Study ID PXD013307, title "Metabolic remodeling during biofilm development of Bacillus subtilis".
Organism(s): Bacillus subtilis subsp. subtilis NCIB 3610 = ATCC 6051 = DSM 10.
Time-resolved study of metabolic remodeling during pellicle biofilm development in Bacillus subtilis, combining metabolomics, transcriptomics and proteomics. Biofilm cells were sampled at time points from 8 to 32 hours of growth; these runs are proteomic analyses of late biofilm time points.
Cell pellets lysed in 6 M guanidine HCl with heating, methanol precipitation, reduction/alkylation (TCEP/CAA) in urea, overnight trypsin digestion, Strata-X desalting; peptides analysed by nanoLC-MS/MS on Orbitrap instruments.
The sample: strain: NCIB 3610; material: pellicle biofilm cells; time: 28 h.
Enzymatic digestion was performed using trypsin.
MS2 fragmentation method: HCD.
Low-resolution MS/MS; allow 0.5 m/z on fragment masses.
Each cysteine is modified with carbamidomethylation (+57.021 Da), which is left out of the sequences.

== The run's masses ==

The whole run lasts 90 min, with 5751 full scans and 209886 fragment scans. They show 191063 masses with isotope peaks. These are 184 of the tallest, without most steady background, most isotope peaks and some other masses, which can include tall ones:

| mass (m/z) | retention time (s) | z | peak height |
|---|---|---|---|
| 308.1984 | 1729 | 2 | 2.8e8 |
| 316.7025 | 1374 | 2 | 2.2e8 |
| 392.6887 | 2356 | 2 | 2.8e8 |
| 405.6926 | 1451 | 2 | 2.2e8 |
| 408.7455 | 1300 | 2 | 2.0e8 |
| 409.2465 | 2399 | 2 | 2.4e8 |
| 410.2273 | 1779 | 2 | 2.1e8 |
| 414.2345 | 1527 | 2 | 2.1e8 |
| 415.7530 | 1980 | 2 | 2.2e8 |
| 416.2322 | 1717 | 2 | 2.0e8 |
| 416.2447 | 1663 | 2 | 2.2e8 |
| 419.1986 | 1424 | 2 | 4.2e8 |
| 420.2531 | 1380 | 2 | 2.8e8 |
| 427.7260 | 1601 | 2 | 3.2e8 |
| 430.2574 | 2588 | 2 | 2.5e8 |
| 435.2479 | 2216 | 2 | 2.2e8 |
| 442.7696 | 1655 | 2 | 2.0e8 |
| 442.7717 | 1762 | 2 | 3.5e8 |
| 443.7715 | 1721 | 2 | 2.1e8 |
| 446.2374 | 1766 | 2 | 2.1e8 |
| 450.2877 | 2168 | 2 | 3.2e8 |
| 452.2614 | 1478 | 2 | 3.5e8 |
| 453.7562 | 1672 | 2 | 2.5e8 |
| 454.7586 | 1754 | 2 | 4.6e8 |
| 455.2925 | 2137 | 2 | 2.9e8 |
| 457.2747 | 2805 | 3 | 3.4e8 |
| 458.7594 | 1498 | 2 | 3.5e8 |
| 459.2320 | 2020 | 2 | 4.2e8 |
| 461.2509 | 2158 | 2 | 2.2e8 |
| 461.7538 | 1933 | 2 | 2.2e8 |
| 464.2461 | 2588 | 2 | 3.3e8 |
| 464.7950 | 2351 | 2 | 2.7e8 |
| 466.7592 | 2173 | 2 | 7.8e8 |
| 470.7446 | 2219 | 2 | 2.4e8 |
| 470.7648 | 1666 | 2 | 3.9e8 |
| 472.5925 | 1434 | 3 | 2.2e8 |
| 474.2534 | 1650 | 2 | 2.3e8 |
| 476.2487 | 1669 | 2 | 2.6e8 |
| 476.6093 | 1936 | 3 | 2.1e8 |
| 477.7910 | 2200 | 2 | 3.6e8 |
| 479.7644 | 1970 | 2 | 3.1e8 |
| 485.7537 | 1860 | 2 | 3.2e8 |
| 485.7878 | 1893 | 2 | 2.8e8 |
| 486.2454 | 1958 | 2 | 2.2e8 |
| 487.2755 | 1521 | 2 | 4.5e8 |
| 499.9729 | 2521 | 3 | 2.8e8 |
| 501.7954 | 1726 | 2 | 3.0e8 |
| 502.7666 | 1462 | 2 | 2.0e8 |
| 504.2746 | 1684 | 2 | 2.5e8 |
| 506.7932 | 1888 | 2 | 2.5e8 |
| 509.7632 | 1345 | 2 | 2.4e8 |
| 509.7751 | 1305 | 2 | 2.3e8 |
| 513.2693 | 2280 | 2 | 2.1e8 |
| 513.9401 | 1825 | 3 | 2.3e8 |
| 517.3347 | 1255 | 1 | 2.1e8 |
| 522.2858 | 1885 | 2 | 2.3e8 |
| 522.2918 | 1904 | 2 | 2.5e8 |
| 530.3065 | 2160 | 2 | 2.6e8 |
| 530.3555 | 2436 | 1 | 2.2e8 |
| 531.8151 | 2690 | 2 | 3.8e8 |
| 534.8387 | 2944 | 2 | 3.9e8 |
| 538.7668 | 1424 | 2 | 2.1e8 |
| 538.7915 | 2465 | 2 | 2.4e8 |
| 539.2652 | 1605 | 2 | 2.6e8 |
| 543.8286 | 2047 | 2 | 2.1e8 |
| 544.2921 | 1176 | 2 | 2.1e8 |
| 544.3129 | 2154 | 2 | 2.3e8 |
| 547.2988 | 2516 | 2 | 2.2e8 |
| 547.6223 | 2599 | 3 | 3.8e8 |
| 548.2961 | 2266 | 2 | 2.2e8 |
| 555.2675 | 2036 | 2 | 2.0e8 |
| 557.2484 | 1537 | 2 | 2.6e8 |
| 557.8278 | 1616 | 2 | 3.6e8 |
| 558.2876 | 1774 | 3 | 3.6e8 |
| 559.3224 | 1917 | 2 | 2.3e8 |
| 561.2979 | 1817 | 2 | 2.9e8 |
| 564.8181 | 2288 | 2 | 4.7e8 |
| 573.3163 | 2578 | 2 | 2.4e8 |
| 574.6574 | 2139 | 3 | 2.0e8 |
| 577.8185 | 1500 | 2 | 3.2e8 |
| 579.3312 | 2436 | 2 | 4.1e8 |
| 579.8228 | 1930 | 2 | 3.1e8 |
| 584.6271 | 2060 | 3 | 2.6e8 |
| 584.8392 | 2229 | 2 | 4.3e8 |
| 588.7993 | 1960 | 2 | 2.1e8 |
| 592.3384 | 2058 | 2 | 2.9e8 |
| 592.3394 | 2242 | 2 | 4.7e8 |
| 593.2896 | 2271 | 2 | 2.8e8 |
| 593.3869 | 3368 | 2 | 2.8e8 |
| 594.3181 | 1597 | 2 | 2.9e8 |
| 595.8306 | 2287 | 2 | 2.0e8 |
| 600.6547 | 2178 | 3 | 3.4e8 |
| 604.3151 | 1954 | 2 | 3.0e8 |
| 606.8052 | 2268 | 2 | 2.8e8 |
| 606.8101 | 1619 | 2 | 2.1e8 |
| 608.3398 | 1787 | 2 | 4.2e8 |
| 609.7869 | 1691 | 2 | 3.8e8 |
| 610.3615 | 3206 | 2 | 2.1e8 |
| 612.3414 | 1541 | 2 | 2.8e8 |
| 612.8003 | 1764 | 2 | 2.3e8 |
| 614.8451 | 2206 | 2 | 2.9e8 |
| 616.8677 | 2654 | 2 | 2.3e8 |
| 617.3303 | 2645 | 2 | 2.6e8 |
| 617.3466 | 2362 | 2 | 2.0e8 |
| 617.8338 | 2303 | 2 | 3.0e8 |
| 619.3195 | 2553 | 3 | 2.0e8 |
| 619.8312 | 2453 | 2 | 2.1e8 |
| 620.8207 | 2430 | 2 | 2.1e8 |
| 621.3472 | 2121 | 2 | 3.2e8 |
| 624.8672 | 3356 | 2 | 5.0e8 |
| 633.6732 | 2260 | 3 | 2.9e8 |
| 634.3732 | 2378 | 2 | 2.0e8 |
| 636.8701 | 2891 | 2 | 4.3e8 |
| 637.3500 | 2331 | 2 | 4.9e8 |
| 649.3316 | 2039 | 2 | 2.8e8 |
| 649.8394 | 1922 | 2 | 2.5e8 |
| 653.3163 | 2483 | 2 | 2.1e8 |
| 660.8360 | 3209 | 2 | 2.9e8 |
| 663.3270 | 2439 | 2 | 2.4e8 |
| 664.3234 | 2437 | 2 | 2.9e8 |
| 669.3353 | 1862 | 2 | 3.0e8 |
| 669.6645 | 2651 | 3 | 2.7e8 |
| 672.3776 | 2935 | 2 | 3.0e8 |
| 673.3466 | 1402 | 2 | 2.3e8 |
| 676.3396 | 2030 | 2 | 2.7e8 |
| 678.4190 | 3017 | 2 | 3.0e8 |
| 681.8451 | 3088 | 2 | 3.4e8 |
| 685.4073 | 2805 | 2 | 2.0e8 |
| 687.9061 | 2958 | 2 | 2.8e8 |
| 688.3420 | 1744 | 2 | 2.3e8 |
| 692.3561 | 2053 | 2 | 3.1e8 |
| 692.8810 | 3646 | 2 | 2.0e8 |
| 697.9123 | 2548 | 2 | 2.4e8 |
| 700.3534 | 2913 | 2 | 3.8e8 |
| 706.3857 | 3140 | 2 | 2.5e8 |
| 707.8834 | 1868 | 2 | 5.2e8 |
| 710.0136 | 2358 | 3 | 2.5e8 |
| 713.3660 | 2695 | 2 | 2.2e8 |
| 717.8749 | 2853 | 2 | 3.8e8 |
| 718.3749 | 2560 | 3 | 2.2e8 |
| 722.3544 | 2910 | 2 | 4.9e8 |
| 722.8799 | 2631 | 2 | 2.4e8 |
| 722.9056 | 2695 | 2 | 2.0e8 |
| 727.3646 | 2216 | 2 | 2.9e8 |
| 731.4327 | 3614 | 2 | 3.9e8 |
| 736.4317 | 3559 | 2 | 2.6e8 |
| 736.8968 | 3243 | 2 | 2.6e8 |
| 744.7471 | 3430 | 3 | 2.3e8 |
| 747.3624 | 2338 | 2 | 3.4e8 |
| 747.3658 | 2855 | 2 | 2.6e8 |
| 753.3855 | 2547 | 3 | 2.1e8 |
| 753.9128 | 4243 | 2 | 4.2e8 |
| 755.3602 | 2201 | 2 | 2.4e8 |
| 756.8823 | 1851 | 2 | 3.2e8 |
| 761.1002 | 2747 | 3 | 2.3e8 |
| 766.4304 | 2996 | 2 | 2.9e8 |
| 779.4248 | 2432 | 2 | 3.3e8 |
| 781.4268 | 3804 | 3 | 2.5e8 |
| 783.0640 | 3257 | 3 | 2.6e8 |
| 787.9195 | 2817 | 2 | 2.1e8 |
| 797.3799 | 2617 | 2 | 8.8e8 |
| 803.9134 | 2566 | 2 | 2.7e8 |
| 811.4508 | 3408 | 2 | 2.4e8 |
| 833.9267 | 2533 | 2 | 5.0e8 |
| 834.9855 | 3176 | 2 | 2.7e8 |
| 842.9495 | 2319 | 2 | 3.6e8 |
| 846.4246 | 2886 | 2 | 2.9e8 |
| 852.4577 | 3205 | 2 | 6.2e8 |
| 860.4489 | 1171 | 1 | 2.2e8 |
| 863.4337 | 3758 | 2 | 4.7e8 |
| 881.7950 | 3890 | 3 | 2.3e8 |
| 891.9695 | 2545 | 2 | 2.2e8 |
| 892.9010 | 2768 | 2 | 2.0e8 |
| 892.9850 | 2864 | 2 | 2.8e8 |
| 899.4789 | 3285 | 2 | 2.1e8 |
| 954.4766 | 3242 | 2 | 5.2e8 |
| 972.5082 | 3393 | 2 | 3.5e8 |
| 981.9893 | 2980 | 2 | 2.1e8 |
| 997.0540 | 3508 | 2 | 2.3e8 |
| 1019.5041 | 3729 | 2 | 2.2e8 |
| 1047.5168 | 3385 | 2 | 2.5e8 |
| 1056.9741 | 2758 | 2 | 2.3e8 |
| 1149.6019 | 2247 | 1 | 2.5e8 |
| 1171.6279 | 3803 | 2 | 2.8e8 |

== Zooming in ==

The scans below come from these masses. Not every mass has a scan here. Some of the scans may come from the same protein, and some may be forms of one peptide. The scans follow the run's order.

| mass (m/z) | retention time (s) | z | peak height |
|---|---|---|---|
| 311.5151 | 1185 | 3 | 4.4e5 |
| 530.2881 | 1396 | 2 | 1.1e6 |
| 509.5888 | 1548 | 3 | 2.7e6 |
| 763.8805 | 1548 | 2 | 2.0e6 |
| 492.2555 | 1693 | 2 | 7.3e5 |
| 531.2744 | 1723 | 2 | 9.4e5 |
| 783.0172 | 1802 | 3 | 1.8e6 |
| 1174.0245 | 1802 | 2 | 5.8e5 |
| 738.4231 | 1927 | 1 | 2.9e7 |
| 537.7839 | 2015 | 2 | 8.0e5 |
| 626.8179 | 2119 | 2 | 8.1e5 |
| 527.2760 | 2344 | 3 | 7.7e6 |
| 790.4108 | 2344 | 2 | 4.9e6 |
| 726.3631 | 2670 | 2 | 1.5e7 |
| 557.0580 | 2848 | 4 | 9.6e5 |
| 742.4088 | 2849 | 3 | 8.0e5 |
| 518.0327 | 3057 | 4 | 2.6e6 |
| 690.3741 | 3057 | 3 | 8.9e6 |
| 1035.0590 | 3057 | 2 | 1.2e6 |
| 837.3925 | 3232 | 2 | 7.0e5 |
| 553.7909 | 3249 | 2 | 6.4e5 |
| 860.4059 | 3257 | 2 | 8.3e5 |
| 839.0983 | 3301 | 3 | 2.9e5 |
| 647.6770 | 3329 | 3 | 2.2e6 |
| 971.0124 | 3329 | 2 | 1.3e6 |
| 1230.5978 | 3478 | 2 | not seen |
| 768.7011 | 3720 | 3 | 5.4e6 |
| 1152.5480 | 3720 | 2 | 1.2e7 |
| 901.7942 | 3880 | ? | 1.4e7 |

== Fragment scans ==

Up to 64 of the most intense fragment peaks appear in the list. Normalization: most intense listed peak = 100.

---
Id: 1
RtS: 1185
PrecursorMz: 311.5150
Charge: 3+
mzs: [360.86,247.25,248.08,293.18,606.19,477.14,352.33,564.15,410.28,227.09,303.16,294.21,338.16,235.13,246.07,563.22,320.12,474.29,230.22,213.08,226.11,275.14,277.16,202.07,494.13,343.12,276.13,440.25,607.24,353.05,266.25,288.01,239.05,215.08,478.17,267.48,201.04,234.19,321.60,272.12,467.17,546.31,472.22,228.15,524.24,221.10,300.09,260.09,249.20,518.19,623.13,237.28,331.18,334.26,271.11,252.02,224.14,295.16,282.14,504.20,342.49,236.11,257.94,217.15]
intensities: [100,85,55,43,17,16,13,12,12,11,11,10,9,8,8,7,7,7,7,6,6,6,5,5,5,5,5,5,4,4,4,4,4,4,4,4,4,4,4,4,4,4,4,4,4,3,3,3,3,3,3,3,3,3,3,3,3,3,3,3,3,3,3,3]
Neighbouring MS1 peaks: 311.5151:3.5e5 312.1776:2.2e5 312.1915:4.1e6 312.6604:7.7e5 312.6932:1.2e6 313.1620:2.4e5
Sequences that fit:
* IVPEYRR | 70%
From: Phosphoserine phosphatase (serB, P94512), if the peptide is right
Fragment matches: 213.08 b(2) | 303.16 y(4)-H2O 2+ | 331.18 y(2) | 360.86 y(5) 2+ | 410.28 y(6) 2+ | 477.14 y(3)-NH3 | 478.17 y(3)-NH3 isotope

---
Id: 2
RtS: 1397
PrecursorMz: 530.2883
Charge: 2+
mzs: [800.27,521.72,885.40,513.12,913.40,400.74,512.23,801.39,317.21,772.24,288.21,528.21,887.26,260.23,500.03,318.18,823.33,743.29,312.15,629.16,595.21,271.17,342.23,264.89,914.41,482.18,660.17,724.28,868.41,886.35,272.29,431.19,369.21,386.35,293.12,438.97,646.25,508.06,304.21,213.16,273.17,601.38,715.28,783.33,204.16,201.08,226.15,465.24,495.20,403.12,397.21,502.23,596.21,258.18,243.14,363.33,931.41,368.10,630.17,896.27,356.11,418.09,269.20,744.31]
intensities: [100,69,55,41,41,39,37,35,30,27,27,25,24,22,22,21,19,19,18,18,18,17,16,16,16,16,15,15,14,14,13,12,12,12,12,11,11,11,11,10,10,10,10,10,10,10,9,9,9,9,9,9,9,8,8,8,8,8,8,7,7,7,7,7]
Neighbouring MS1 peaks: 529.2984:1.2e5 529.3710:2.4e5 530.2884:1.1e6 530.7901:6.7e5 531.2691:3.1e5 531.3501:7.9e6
Sequences that fit:
* RNAWTNGLK | 99%
From: Phosphoserine phosphatase (serB, P94512)
Fragment matches: 243.14 a(2) or y(2)-NH3 | 260.23 y(2) | 271.17 b(2) | 317.21 y(3) | 342.23 b(3) | 400.74 b(7) 2+ | 431.19 y(4) | 521.72 p-H2O 2+ | 528.21 b(4) | 629.16 b(5) | 630.17 b(5) isotope | 743.29 b(6) | 744.31 b(6) isotope | 783.33 b(7)-NH3 | 800.27 b(7) | 801.39 b(7) isotope | 896.27 b(8)-NH3 | 913.40 b(8) | 914.41 b(8) isotope

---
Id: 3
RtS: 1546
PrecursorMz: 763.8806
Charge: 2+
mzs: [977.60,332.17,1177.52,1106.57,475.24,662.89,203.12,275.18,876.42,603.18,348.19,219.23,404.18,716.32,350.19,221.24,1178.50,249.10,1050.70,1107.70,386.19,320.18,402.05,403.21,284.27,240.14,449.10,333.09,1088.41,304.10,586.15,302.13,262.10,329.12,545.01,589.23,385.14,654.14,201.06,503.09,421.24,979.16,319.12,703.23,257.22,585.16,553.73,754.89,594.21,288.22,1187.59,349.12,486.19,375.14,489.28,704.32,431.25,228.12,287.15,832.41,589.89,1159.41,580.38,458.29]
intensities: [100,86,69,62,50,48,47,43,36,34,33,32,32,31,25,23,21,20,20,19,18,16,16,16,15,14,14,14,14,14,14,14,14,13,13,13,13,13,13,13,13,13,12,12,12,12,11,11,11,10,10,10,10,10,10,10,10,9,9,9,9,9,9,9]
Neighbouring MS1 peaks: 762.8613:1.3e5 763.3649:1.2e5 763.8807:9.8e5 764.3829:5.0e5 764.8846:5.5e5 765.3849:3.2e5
Sequences that fit:
* TTFAETCLQAEKK | 99%
From: Phosphoserine phosphatase (serB, P94512)
Fragment matches: 203.12 b(2) | 257.22 y(2)-H2O | 275.18 y(2) | 332.17 b(3)-H2O | 350.19 b(3) | 386.19 y(3)-H2O | 404.18 y(3) | 421.24 b(4) | 458.29 y(4)-NH3 | 475.24 y(4) | 489.28 y(8) 2+ | 553.73 y(9) 2+ | 589.23 y(10) 2+ | 603.18 y(5) | 662.89 y(11) 2+ | 716.32 y(6) | 754.89 p-H2O 2+ | 876.42 y(7) | 977.60 y(8) | 1106.57 y(9) | 1107.70 y(9) isotope | 1177.52 y(10) | 1178.50 y(10) isotope

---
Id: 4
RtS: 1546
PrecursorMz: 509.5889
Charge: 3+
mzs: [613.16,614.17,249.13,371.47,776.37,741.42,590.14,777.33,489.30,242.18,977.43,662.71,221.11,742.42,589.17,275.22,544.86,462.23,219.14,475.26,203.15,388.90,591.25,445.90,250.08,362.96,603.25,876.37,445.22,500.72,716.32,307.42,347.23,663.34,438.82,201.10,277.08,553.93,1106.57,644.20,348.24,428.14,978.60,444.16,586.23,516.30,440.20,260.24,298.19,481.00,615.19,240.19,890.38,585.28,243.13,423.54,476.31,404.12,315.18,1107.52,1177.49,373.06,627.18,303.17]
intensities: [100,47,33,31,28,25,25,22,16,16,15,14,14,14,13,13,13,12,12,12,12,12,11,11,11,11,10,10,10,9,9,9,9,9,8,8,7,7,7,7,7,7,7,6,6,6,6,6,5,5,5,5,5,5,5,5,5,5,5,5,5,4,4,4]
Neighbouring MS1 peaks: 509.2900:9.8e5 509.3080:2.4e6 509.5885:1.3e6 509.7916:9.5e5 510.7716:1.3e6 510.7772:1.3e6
The same neutral mass as scan 3, in a different charge state and at about the same time. Recurring here: scan 3's y(6), y(7), y(8), y(8) 2+, y(9), y(10), y(10) 2+ and y(11) 2+.
Sequences that fit:
* TTFAETCLQAEKK | 99%
From: Phosphoserine phosphatase (serB, P94512)
Fragment matches: 203.15 b(2) | 275.22 y(2) | 404.12 y(3) | 438.82 y(7) 2+ | 475.26 y(4) | 476.31 y(4) isotope | 489.30 y(8) 2+ | 544.86 y(9)-H2O 2+ | 585.28 y(5)-H2O | 586.23 y(5)-NH3 | 589.17 y(10) 2+ | 603.25 y(5) | 662.71 y(11) 2+ | 716.32 y(6) | 876.37 y(7) | 977.43 y(8) | 978.60 y(8) isotope | 1106.57 y(9) | 1107.52 y(9) isotope | 1177.49 y(10)

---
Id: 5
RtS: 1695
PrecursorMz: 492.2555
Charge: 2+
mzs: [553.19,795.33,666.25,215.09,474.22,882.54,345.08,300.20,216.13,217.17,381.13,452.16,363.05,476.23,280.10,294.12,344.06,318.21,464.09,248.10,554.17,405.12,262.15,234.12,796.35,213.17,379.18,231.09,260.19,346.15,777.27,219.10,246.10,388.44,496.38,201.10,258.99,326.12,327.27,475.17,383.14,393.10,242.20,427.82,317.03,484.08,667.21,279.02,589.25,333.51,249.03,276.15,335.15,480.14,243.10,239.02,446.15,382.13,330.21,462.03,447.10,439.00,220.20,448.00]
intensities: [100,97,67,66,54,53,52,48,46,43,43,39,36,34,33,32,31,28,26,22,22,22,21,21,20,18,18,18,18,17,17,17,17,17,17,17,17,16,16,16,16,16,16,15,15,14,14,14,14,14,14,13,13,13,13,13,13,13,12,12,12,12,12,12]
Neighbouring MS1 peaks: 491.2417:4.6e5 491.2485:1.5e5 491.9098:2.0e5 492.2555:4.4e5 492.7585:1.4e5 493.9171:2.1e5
Sequences that fit:
* TSEITASFK | 99%
From: Uncharacterized protein YaaR (yaaR, P37539)
Fragment matches: 294.12 y(2) | 381.13 y(3) | 382.13 y(3) isotope | 452.16 y(4) | 553.19 y(5) | 554.17 y(5) isotope | 666.25 y(6) | 667.21 y(6) isotope | 795.33 y(7) | 796.35 y(7) isotope | 882.54 y(8)

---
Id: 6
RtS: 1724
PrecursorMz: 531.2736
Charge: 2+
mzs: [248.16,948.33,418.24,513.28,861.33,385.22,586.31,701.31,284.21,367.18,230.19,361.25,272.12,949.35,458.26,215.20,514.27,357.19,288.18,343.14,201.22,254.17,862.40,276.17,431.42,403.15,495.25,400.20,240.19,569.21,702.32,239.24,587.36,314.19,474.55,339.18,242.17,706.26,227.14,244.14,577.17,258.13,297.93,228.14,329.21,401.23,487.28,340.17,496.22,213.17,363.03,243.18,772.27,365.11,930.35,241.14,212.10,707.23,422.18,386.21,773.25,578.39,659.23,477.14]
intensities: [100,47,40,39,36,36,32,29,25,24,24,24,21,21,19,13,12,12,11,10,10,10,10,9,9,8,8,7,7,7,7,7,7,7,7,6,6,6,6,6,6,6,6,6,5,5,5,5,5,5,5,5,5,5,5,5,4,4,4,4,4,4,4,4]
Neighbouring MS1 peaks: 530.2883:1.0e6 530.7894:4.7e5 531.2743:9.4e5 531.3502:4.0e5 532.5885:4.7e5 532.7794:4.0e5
Sequences that fit:
* ISCDQGLLR | 99%
From: Uncharacterized protein YwlB (ywlB, P39152)
Fragment matches: 201.22 b(2) | 288.18 y(2) | 343.14 b(3)-H2O | 361.25 b(3) | 401.23 y(3) | 431.42 y(7) 2+ | 458.26 y(4) | 569.21 y(5)-NH3 | 586.31 y(5) | 587.36 y(5) isotope | 701.31 y(6) | 702.32 y(6) isotope | 861.33 y(7) | 862.40 y(7) isotope | 930.35 y(8)-H2O | 948.33 y(8) | 949.35 y(8) isotope

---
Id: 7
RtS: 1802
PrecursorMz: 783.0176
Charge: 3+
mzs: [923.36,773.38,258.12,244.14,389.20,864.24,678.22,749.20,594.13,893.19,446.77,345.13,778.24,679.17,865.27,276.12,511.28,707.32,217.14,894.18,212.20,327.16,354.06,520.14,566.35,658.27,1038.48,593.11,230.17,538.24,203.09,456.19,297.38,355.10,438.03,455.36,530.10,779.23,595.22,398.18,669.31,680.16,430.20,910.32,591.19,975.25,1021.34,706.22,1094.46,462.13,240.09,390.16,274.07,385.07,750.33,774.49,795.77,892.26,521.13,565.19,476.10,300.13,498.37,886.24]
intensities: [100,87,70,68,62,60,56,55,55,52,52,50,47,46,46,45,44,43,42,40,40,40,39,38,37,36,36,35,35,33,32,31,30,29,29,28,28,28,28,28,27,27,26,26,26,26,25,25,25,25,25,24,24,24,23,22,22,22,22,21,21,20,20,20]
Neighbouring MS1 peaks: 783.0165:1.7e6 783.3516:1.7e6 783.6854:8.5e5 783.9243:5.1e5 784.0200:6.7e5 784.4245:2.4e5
Sequences that fit:
* QEDTHLADQTDTQDASAMIEK | 99%
From: Uncharacterized protein YrvD (yrvD, O32045)
Fragment matches: 240.09 b(2)-H2O | 258.12 b(2) | 276.12 y(2) | 345.13 a(3) | 389.20 y(3) | 398.18 b(7) 2+ | 520.14 y(4) | 591.19 y(5) | 669.31 b(12)-H2O 2+ | 678.22 y(6) | 706.22 b(6)-H2O | 749.20 y(7) | 750.33 y(7) isotope | 864.24 y(8) | 892.26 b(8)-H2O | 910.32 b(8) | 975.25 y(9)-NH3 | 1021.34 b(9)-NH3 | 1038.48 b(9)

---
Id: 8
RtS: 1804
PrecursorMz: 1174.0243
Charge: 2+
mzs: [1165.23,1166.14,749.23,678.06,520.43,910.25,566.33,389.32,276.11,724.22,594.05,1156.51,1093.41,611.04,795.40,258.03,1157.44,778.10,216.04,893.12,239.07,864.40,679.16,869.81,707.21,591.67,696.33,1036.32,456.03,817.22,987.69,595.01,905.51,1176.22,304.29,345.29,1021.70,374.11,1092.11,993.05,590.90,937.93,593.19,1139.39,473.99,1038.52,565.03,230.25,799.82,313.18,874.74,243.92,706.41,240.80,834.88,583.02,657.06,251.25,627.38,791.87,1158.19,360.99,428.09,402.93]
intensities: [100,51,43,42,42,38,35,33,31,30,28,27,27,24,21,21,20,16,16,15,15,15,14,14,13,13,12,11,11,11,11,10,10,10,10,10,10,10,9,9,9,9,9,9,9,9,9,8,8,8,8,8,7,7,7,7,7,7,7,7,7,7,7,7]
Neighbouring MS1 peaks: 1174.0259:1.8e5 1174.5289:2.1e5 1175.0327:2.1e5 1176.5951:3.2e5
The same neutral mass as scan 7, at another charge and at about the same time. Recurring here: scan 7's b(2), b(8), b(9), y(2), y(3), y(4), y(7) and y(8).
Sequences that fit:
* QEDTHLADQTDTQDASAMIEK | 99%
From: Uncharacterized protein YrvD (yrvD, O32045)
Fragment matches: 240.80 b(2)-NH3 | 258.03 b(2) | 276.11 y(2) | 389.32 y(3) | 456.03 b(4)-H2O | 473.99 b(4) | 520.43 y(4) | 583.02 a(5) | 593.19 b(5)-H2O | 594.05 b(5)-NH3 | 595.01 b(5)-NH3 isotope | 611.04 b(5) | 678.06 y(6) or b(12) 2+ | 696.33 a(6) | 706.41 b(6)-H2O | 707.21 b(6)-NH3 | 724.22 b(6) | 749.23 y(7) | 778.10 b(7)-NH3 | 795.40 b(7) | 864.40 y(8) | 910.25 b(8) | 1038.52 b(9) | 1093.41 y(10) | 1139.39 b(10) | 1165.23 p-H2O 2+

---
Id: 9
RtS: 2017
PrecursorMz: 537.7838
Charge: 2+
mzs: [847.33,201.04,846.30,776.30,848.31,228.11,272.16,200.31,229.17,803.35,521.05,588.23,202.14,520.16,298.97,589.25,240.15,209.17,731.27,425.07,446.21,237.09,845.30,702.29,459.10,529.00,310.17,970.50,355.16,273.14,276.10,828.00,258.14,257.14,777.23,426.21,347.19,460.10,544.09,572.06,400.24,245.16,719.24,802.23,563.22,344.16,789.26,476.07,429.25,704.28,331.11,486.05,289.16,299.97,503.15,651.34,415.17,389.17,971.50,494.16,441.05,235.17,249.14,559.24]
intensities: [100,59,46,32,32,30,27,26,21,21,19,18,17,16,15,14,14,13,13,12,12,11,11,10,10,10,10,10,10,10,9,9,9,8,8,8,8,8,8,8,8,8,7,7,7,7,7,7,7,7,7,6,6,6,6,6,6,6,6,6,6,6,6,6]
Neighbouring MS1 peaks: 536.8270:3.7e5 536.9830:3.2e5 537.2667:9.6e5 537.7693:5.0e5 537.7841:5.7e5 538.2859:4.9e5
Sequences that fit:
* NIAGCLGIEK | 99%
From: Uncharacterized protein YwlB (ywlB, P39152)
Fragment matches: 228.11 b(2) | 258.14 y(2)-H2O | 276.10 y(2) | 298.97 b(3) | 389.17 y(3) | 446.21 y(4) | 559.24 y(5) | 702.29 y(6)-NH3 | 719.24 y(6) | 776.30 y(7) | 777.23 y(7) isotope | 847.33 y(8) | 848.31 y(8) isotope

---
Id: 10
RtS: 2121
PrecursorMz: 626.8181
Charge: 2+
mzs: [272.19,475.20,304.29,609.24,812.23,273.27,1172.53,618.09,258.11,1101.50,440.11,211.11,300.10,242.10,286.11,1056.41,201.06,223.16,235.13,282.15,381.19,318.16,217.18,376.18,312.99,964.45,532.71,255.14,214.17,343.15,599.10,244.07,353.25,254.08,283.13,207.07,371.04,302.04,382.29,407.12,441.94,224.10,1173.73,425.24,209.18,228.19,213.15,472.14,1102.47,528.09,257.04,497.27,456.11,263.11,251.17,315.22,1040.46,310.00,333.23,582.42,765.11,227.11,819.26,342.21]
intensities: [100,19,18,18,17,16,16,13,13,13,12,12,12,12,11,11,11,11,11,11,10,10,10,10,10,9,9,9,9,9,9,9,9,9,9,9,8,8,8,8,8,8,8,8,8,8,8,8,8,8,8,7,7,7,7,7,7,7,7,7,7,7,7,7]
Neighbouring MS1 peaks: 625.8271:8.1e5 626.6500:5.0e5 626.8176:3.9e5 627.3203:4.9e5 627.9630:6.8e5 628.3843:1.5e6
Sequences that fit: unknown

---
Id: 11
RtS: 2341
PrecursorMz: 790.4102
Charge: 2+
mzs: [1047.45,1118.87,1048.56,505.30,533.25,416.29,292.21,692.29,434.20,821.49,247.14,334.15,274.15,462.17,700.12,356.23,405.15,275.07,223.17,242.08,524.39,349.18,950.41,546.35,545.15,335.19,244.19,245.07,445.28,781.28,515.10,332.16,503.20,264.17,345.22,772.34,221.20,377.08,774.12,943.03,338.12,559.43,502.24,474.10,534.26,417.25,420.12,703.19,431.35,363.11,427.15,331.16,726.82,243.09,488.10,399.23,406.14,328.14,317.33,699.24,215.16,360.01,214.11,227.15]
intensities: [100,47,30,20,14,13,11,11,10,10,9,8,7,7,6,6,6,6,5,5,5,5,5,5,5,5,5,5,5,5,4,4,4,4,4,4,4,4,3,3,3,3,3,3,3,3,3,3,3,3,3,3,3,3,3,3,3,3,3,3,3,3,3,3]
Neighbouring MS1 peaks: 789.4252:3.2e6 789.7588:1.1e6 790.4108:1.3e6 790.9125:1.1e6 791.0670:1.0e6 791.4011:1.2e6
Sequences that fit:
* KYGLAPEEFEAAVR | 99%
From: Phosphoserine phosphatase (serB, P94512)
Fragment matches: 264.17 a(2) | 292.21 b(2) | 328.14 y(3)-NH3 | 331.16 b(3)-H2O | 332.16 b(3)-NH3 | 345.22 y(3) | 349.18 b(3) | 399.23 y(4)-NH3 | 416.29 y(4) | 417.25 y(4) isotope | 434.20 a(4) | 445.28 b(4)-NH3 | 462.17 b(4) | 505.30 a(5) | 533.25 b(5) | 534.26 b(5) isotope | 545.15 y(5) | 692.29 y(6) | 821.49 y(7) | 950.41 y(8) | 1047.45 y(9) | 1048.56 y(9) isotope | 1118.87 y(10)

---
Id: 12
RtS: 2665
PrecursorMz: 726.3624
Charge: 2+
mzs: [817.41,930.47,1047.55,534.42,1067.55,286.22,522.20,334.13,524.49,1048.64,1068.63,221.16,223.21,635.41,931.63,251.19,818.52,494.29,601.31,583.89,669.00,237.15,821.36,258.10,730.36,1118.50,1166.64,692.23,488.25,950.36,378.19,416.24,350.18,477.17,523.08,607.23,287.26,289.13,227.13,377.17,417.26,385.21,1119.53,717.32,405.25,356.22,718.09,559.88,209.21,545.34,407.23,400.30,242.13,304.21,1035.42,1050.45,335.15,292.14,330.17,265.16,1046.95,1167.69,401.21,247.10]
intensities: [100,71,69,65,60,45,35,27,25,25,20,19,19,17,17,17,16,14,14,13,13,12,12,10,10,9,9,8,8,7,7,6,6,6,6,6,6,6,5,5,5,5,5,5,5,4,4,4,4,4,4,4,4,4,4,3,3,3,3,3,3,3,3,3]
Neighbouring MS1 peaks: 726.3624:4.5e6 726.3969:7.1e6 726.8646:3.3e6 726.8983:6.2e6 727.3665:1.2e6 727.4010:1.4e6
Against scan 11, this peptide measures about 128.10 Da lighter. The peaks in common include scan 11's y(4), y(5), y(6), y(7), y(8), y(9) and y(10). Moved by the same mass: scan 11's b(3) to 221.16 (b(2) here), b(4) to 334.13 (b(3) here), b(5) to 405.25 (b(4) here).
Sequences that fit:
* YGLAPEEFEAAVR | 99%
From: Phosphoserine phosphatase (serB, P94512)
Fragment matches: 221.16 b(2) | 334.13 b(3) | 377.17 a(4) | 405.25 b(4) | 416.24 y(4) | 524.49 y(9) 2+ | 545.34 y(5) | 559.88 y(10) 2+ | 692.23 y(6) | 717.32 p-H2O 2+ | 821.36 y(7) | 950.36 y(8) | 1047.55 y(9) | 1048.64 y(9) isotope | 1118.50 y(10) | 1119.53 y(10) isotope

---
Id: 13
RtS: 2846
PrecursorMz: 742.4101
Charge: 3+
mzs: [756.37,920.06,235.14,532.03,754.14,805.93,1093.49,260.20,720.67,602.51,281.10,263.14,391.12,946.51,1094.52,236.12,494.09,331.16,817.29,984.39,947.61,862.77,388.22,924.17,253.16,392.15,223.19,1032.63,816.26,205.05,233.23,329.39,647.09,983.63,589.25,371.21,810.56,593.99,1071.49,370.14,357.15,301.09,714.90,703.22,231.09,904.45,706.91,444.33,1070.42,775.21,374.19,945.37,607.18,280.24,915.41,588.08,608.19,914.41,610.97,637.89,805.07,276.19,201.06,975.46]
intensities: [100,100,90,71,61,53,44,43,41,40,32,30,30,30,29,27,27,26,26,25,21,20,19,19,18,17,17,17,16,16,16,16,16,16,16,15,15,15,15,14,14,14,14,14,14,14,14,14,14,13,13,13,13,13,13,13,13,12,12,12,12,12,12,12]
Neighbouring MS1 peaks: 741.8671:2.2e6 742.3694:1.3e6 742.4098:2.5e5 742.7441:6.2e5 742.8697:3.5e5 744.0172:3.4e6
Sequences that fit:
* RKRPFVYDETFAVLDQLK | 90%
From: Phosphoserine phosphatase (serB, P94512)
Fragment matches: 260.20 y(2) | 371.21 y(3)-NH3 | 388.22 y(3) | 532.03 b(8) 2+ | 647.09 b(10) 2+ | 720.67 b(11) 2+ | 756.37 b(12) 2+ | 805.93 b(13) 2+ | 983.63 b(16) 2+

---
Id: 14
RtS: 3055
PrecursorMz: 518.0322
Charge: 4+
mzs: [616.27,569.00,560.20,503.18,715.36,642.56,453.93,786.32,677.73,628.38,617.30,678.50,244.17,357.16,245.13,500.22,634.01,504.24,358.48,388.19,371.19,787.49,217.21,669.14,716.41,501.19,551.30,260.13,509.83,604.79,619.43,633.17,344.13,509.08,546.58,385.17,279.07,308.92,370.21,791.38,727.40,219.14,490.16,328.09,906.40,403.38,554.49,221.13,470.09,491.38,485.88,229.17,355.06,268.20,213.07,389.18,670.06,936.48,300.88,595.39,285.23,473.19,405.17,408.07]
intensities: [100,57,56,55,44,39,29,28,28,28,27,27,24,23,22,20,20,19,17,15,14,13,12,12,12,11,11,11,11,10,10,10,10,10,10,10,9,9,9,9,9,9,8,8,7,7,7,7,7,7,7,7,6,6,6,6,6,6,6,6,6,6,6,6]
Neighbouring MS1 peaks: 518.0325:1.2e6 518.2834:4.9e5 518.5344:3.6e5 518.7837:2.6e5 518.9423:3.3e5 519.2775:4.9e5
Against scan 13, the neutral mass is about 156.11 Da lighter. Recurring here: scan 13's y(2) and y(3). Moved by the same mass, divided by the ion's charge: that scan's b(8) 2+ to 453.93 (b(7) 2+ here), b(10) 2+ to 569.00 (b(9) 2+ here), b(11) 2+ to 642.56 (b(10) 2+ here), b(13) 2+ to 727.40 (b(12) 2+ here).
Sequences that fit:
* KRPFVYDETFAVLDQLK | 99%
From: Phosphoserine phosphatase (serB, P94512)
Fragment matches: 260.13 y(2) | 285.23 b(2) | 370.21 y(3)-H2O | 371.19 y(3)-NH3 | 388.19 y(3) | 453.93 b(7) 2+ | 503.18 y(4) | 504.24 y(4) isotope | 560.20 b(9)-H2O 2+ or b(9)-NH3 2+ | 569.00 b(9) 2+ | 616.27 y(5) | 617.30 y(5) isotope | 628.38 b(5) | 642.56 b(10) 2+ | 677.73 b(11) 2+ | 715.36 y(6) | 716.41 y(6) isotope | 727.40 b(12) 2+ | 786.32 y(7) | 787.49 y(7) isotope | 791.38 b(6) | 906.40 b(7)

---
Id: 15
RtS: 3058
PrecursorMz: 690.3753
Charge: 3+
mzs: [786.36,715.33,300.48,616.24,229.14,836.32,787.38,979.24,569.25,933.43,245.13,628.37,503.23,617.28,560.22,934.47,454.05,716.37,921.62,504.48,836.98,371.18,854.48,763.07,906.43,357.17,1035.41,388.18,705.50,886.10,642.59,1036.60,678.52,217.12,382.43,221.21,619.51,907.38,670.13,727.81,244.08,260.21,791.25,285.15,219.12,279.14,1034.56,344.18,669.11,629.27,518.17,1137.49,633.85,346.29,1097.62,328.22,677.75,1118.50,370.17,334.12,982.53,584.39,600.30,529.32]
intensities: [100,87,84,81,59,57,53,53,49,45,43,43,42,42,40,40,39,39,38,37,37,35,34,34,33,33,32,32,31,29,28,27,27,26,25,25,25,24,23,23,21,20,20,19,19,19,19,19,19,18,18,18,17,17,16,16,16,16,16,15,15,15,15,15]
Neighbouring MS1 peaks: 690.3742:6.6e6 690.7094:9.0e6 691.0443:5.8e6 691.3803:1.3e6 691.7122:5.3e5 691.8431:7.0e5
The same neutral mass as scan 14, at another charge and at about the same time. Shared peaks include that scan's b(11) 2+, b(12) 2+, y(2), y(3), y(4), y(5), y(6) and y(7).
Sequences that fit:
* KRPFVYDETFAVLDQLK | 99%
From: Phosphoserine phosphatase (serB, P94512)
Fragment matches: 260.21 y(2) | 285.15 b(2) | 370.17 y(3)-H2O | 388.18 y(3) | 503.23 y(4) | 518.17 b(8) 2+ or y(9) 2+ | 529.32 b(4) | 569.25 b(9) 2+ | 600.30 a(5) | 616.24 y(5) | 617.28 y(5) isotope | 628.37 b(5) | 629.27 b(5) isotope | 677.75 b(11) 2+ | 715.33 y(6) | 716.37 y(6) isotope | 727.81 b(12) 2+ | 786.36 y(7) | 787.38 y(7) isotope | 791.25 b(6) | 906.43 b(7) | 907.38 b(7) isotope | 933.43 y(8) | 1034.56 y(9) | 1035.41 b(8) | 1118.50 b(9)-H2O

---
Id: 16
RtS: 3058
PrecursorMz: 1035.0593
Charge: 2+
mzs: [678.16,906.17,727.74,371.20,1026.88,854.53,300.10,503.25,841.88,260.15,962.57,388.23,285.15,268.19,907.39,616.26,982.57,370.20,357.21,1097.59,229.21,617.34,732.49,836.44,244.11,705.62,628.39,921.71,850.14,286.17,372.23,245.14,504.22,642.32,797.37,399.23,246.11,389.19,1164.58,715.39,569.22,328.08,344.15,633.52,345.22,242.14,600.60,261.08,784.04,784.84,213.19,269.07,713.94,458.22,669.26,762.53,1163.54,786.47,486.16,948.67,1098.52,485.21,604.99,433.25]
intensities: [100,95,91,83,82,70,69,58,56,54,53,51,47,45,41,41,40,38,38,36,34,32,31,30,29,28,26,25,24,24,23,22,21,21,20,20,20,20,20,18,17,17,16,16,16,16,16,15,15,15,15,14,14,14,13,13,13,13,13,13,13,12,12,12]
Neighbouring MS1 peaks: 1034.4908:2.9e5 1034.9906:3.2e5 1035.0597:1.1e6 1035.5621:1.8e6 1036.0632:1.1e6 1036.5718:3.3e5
Same neutral mass as scan 15, in a different charge state and at about the same time. The peaks in common include that scan's b(2), b(5), y(2), y(3), y(4), y(5), y(6) and y(7).
Sequences that fit:
* KRPFVYDETFAVLDQLK | 99%
From: Phosphoserine phosphatase (serB, P94512)
Fragment matches: 242.14 y(2)-H2O | 260.15 y(2) | 268.19 b(2)-NH3 | 285.15 b(2) | 370.20 y(3)-H2O | 388.23 y(3) | 485.21 y(4)-H2O | 503.25 y(4) | 504.22 y(4) isotope | 616.26 y(5) | 628.39 b(5) | 642.32 b(10) 2+ | 715.39 y(6) | 784.04 b(13) 2+ | 786.47 y(7) | 1163.54 y(10)

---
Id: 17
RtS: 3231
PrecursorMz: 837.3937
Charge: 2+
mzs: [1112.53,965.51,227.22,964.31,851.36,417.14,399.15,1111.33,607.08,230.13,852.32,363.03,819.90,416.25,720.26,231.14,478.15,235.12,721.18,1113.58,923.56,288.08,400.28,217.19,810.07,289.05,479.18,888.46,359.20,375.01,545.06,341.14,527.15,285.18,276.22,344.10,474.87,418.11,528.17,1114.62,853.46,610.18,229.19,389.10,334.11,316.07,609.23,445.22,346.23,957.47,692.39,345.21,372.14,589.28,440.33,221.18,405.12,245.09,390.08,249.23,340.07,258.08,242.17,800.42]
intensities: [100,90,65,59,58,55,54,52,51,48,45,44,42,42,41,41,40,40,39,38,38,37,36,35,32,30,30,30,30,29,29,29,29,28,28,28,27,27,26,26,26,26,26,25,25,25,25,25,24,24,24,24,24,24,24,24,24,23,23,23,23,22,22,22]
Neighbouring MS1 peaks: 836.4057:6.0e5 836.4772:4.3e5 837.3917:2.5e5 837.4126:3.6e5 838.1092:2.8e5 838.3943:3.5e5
Sequences that fit:
* EGFTQFLMLEDSEK | 99%
From: Uncharacterized protein YwlB (ywlB, P39152)
Fragment matches: 258.08 y(2)-H2O | 276.22 y(2) | 316.07 b(3)-H2O | 334.11 b(3) | 363.03 y(3) | 478.15 y(4) | 545.06 b(5)-H2O | 607.08 y(5) | 720.26 y(6) | 851.36 y(7) | 964.31 y(8) | 1111.33 y(9)

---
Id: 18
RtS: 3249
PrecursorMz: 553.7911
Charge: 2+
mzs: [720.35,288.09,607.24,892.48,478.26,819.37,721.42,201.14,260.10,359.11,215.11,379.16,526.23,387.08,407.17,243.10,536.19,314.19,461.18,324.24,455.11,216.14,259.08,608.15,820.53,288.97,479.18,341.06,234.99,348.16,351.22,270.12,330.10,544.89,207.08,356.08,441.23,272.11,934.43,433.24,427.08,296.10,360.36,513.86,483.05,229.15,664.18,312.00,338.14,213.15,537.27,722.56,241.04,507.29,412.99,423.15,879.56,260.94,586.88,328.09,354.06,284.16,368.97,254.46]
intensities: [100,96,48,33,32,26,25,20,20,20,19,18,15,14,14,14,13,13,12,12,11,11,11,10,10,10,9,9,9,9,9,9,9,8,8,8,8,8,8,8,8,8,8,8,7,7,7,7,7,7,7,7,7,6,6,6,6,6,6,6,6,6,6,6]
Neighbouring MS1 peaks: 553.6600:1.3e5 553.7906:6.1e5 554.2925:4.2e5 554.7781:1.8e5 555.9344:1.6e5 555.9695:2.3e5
Sequences that fit:
* DGDVLEAFLK | 99%
From: Uncharacterized protein YwlB (ywlB, P39152)
Fragment matches: 243.10 y(2)-NH3 | 260.10 y(2) | 288.09 b(3) | 359.11 a(4) | 368.97 b(4)-H2O | 387.08 b(4) | 407.17 y(3) | 461.18 y(4)-NH3 | 478.26 y(4) | 479.18 y(4) isotope | 544.89 p-H2O 2+ | 607.24 y(5) | 608.15 y(5) isotope | 720.35 y(6) | 721.42 y(6) isotope | 819.37 y(7) | 820.53 y(7) isotope | 934.43 y(8)

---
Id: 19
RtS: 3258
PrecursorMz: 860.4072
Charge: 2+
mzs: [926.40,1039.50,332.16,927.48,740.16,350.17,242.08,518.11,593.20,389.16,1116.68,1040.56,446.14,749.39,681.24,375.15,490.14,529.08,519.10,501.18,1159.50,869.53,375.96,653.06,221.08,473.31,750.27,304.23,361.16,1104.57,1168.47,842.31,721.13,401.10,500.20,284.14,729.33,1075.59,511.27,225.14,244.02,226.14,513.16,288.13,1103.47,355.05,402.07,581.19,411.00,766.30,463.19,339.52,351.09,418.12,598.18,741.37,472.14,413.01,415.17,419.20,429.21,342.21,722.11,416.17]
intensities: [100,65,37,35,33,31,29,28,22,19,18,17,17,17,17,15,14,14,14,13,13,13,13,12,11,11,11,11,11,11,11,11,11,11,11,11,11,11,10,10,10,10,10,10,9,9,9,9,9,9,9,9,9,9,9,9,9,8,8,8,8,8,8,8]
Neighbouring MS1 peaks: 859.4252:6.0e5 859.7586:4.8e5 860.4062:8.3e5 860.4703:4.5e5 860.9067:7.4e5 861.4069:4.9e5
Sequences that fit:
* PAYGEYLGEFFAAER | 99%
From: Phosphoserine phosphatase (serB, P94512)
Fragment matches: 304.23 a(3) or y(2) | 332.16 b(3) | 361.16 a(4) | 375.15 y(3) | 389.16 b(4) | 429.21 y(4)-NH3 | 446.14 y(4) | 490.14 a(5) | 500.20 b(5)-H2O | 518.11 b(5) | 593.20 y(5) | 681.24 b(6) | 740.16 y(6) | 926.40 y(8) | 927.48 y(8) isotope | 1039.50 y(9) | 1040.56 y(9) isotope

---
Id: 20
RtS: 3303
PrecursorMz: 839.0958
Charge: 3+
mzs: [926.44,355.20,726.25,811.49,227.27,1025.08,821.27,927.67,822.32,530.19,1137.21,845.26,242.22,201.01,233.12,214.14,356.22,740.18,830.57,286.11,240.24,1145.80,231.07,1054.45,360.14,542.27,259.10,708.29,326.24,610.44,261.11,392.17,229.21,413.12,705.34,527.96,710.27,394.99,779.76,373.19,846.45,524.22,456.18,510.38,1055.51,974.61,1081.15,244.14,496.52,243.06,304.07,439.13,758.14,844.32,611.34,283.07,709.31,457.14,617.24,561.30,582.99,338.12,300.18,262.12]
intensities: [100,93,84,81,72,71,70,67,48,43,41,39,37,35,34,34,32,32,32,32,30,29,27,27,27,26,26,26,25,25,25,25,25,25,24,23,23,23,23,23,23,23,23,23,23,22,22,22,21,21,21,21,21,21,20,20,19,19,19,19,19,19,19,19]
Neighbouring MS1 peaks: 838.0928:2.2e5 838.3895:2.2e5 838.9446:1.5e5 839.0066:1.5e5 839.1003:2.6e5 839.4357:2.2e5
Sequences that fit:
* LIQLTEEMMDQEKPAIDLLER | 99%
From: Uncharacterized protein YaaR (yaaR, P37539)
Fragment matches: 227.27 b(2) | 304.07 y(2) | 338.12 b(3)-NH3 | 355.20 b(3) | 356.22 b(3) isotope | 527.96 y(9) 2+ | 530.19 y(4) | 779.76 y(13) 2+ | 845.26 y(14) 2+ | 926.44 y(8) | 1054.45 y(9) | 1055.51 y(9) isotope | 1081.15 y(18) 2+

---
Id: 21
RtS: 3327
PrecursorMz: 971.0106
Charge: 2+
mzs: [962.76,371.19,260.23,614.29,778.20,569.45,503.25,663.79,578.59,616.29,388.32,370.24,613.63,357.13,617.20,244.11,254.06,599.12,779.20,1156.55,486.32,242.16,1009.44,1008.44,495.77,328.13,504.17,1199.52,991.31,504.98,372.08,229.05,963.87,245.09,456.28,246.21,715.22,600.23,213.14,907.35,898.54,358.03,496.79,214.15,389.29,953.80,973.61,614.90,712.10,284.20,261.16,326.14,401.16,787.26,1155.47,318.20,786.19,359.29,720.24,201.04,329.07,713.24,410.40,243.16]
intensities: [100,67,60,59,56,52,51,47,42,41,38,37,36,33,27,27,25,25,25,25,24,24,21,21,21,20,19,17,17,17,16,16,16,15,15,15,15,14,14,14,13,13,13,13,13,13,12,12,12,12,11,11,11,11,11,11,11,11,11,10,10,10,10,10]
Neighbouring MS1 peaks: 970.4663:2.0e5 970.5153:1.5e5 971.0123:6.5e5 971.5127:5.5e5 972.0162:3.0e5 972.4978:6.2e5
Compared with scan 14, the neutral mass is about 128.09 Da lighter. Recurring here: that scan's y(2), y(3), y(4), y(5), y(6) and y(7). Moved by the same mass, divided by the ion's charge: scan 14's b(7) to 778.20 (b(6) here), b(10) 2+ to 578.59 (b(9) 2+ here).
Sequences that fit:
* RPFVYDETFAVLDQLK | 99%
From: Phosphoserine phosphatase (serB, P94512)
Fragment matches: 242.16 y(2)-H2O | 254.06 b(2) | 260.23 y(2) | 370.24 y(3)-H2O | 388.32 y(3) | 389.29 y(3) isotope | 401.16 b(3) | 486.32 y(4)-NH3 | 503.25 y(4) | 504.17 y(4) isotope | 578.59 b(9) 2+ | 616.29 y(5) | 715.22 y(6) | 778.20 b(6) | 779.20 b(6) isotope | 786.19 y(7) | 907.35 b(7) | 1008.44 b(8) | 1155.47 b(9)

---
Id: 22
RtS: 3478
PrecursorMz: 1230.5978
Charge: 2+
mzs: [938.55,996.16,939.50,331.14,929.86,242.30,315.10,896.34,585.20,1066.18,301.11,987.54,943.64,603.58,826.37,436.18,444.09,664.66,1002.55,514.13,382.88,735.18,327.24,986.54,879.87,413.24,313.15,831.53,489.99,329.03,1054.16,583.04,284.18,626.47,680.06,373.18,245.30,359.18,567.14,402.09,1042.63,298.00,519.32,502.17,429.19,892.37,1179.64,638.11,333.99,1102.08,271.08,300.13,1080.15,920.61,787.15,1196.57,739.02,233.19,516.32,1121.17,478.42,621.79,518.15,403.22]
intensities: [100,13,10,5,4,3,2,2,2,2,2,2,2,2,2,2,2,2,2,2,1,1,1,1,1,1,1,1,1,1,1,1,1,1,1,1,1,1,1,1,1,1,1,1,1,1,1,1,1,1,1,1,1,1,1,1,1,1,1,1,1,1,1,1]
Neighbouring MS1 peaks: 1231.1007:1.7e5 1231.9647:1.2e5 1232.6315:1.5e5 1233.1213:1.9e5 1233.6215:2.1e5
Sequences that fit:
* ALGIDDPAYGEYLGEFFAAERR | 90%
From: Phosphoserine phosphatase (serB, P94512)
Fragment matches: 242.30 b(3) | 331.14 y(2) | 896.34 y(7) | 938.55 y(16) 2+ | 996.16 y(17) 2+

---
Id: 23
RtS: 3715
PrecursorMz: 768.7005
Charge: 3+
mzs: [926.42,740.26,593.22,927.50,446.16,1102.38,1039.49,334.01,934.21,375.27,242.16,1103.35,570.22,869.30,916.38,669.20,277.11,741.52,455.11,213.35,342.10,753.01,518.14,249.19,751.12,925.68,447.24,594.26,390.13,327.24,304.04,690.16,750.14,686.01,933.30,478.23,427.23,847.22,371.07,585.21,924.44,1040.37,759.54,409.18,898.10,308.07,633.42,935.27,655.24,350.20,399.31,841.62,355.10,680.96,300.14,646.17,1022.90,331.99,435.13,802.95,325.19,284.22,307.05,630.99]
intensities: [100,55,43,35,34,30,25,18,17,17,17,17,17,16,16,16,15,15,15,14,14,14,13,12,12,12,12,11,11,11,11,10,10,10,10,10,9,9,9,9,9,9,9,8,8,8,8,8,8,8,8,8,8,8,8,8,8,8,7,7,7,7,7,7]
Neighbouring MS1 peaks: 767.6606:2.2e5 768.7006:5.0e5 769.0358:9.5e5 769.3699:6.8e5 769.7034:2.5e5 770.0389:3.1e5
Compared with scan 19, the neutral mass is about 584.28 Da heavier. Recurring here: that scan's y(3), y(4), y(5), y(6), y(8) and y(9). Shifted by that mass: that scan's b(3) to 916.38 (b(9) here), b(5) to 1102.38 (b(11) here).
Sequences that fit:
* ALGIDDPAYGEYLGEFFAAER | 99%
From: Phosphoserine phosphatase (serB, P94512)
Fragment matches: 242.16 b(3) | 304.04 y(2) | 355.10 b(4) | 375.27 y(3) | 435.13 y(7) 2+ | 446.16 y(4) | 447.24 y(4) isotope | 478.23 b(10)-H2O 2+ | 585.21 b(6) | 593.22 y(5) | 594.26 y(5) isotope | 633.42 b(12) 2+ | 680.96 b(13)-H2O 2+ | 740.26 y(6) | 802.95 y(14)-H2O 2+ | 869.30 y(7) | 916.38 b(9) | 926.42 y(8) | 927.50 y(8) isotope | 1022.90 y(18)-H2O 2+ | 1039.49 y(9) | 1040.37 y(9) isotope | 1102.38 b(11) | 1103.35 b(11) isotope

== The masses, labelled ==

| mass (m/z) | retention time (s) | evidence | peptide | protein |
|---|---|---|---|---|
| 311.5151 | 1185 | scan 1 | IVPEYRR (uncertain) | serB, if the peptide is right |
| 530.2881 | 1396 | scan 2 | RNAWTNGLK | serB |
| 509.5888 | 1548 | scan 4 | TTFAETCLQAEKK | serB |
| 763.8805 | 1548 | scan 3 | TTFAETCLQAEKK | serB |
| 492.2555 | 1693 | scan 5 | TSEITASFK | yaaR |
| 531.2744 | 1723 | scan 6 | ISCDQGLLR | ywlB |
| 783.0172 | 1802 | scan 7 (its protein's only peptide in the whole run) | QEDTHLADQTDTQDASAMIEK | yrvD (rests on one peptide) |
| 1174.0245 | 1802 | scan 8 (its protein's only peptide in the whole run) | QEDTHLADQTDTQDASAMIEK | yrvD (rests on one peptide) |
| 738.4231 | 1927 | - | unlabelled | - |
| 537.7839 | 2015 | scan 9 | NIAGCLGIEK | ywlB |
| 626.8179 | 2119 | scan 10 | unlabelled | - |
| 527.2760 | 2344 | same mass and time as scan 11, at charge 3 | KYGLAPEEFEAAVR | serB |
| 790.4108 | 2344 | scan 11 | KYGLAPEEFEAAVR | serB |
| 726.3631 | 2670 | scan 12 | YGLAPEEFEAAVR | serB |
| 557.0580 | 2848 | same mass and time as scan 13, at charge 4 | RKRPFVYDETFAVLDQLK | serB |
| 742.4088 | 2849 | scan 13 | RKRPFVYDETFAVLDQLK | serB |
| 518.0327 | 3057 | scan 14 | KRPFVYDETFAVLDQLK | serB |
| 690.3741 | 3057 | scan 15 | KRPFVYDETFAVLDQLK | serB |
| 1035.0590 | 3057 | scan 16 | KRPFVYDETFAVLDQLK | serB |
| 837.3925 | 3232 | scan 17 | EGFTQFLMLEDSEK | ywlB |
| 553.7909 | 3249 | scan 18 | DGDVLEAFLK | ywlB |
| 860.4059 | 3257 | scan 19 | PAYGEYLGEFFAAER | serB |
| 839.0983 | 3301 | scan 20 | LIQLTEEMMDQEKPAIDLLER | yaaR |
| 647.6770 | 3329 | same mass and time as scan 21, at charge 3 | RPFVYDETFAVLDQLK | serB |
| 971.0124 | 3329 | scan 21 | RPFVYDETFAVLDQLK | serB |
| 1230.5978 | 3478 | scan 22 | ALGIDDPAYGEYLGEFFAAERR | serB |
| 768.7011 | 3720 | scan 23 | ALGIDDPAYGEYLGEFFAAER | serB |
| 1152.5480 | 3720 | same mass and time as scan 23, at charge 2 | ALGIDDPAYGEYLGEFFAAER | serB |
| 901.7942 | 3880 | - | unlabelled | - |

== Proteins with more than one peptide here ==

- Scans 2, 3, 4, 11, 12, 13, 14, 15, 16, 19, 21, 22 and 23: 10 peptides of Phosphoserine phosphatase (serB, P94512). These scans cover residues 21-46 and 97-144 of its 260 residues. Scan 1 may belong here too.
- Scans 5 and 20: 2 peptides of Uncharacterized protein YaaR (yaaR, P37539). These scans cover residues 21-29 and 113-133 of its 146 residues.
- Scans 6, 9, 17 and 18: 4 peptides of Uncharacterized protein YwlB (ywlB, P39152). These scans cover residues 12-21 and 32-64 of its 147 residues.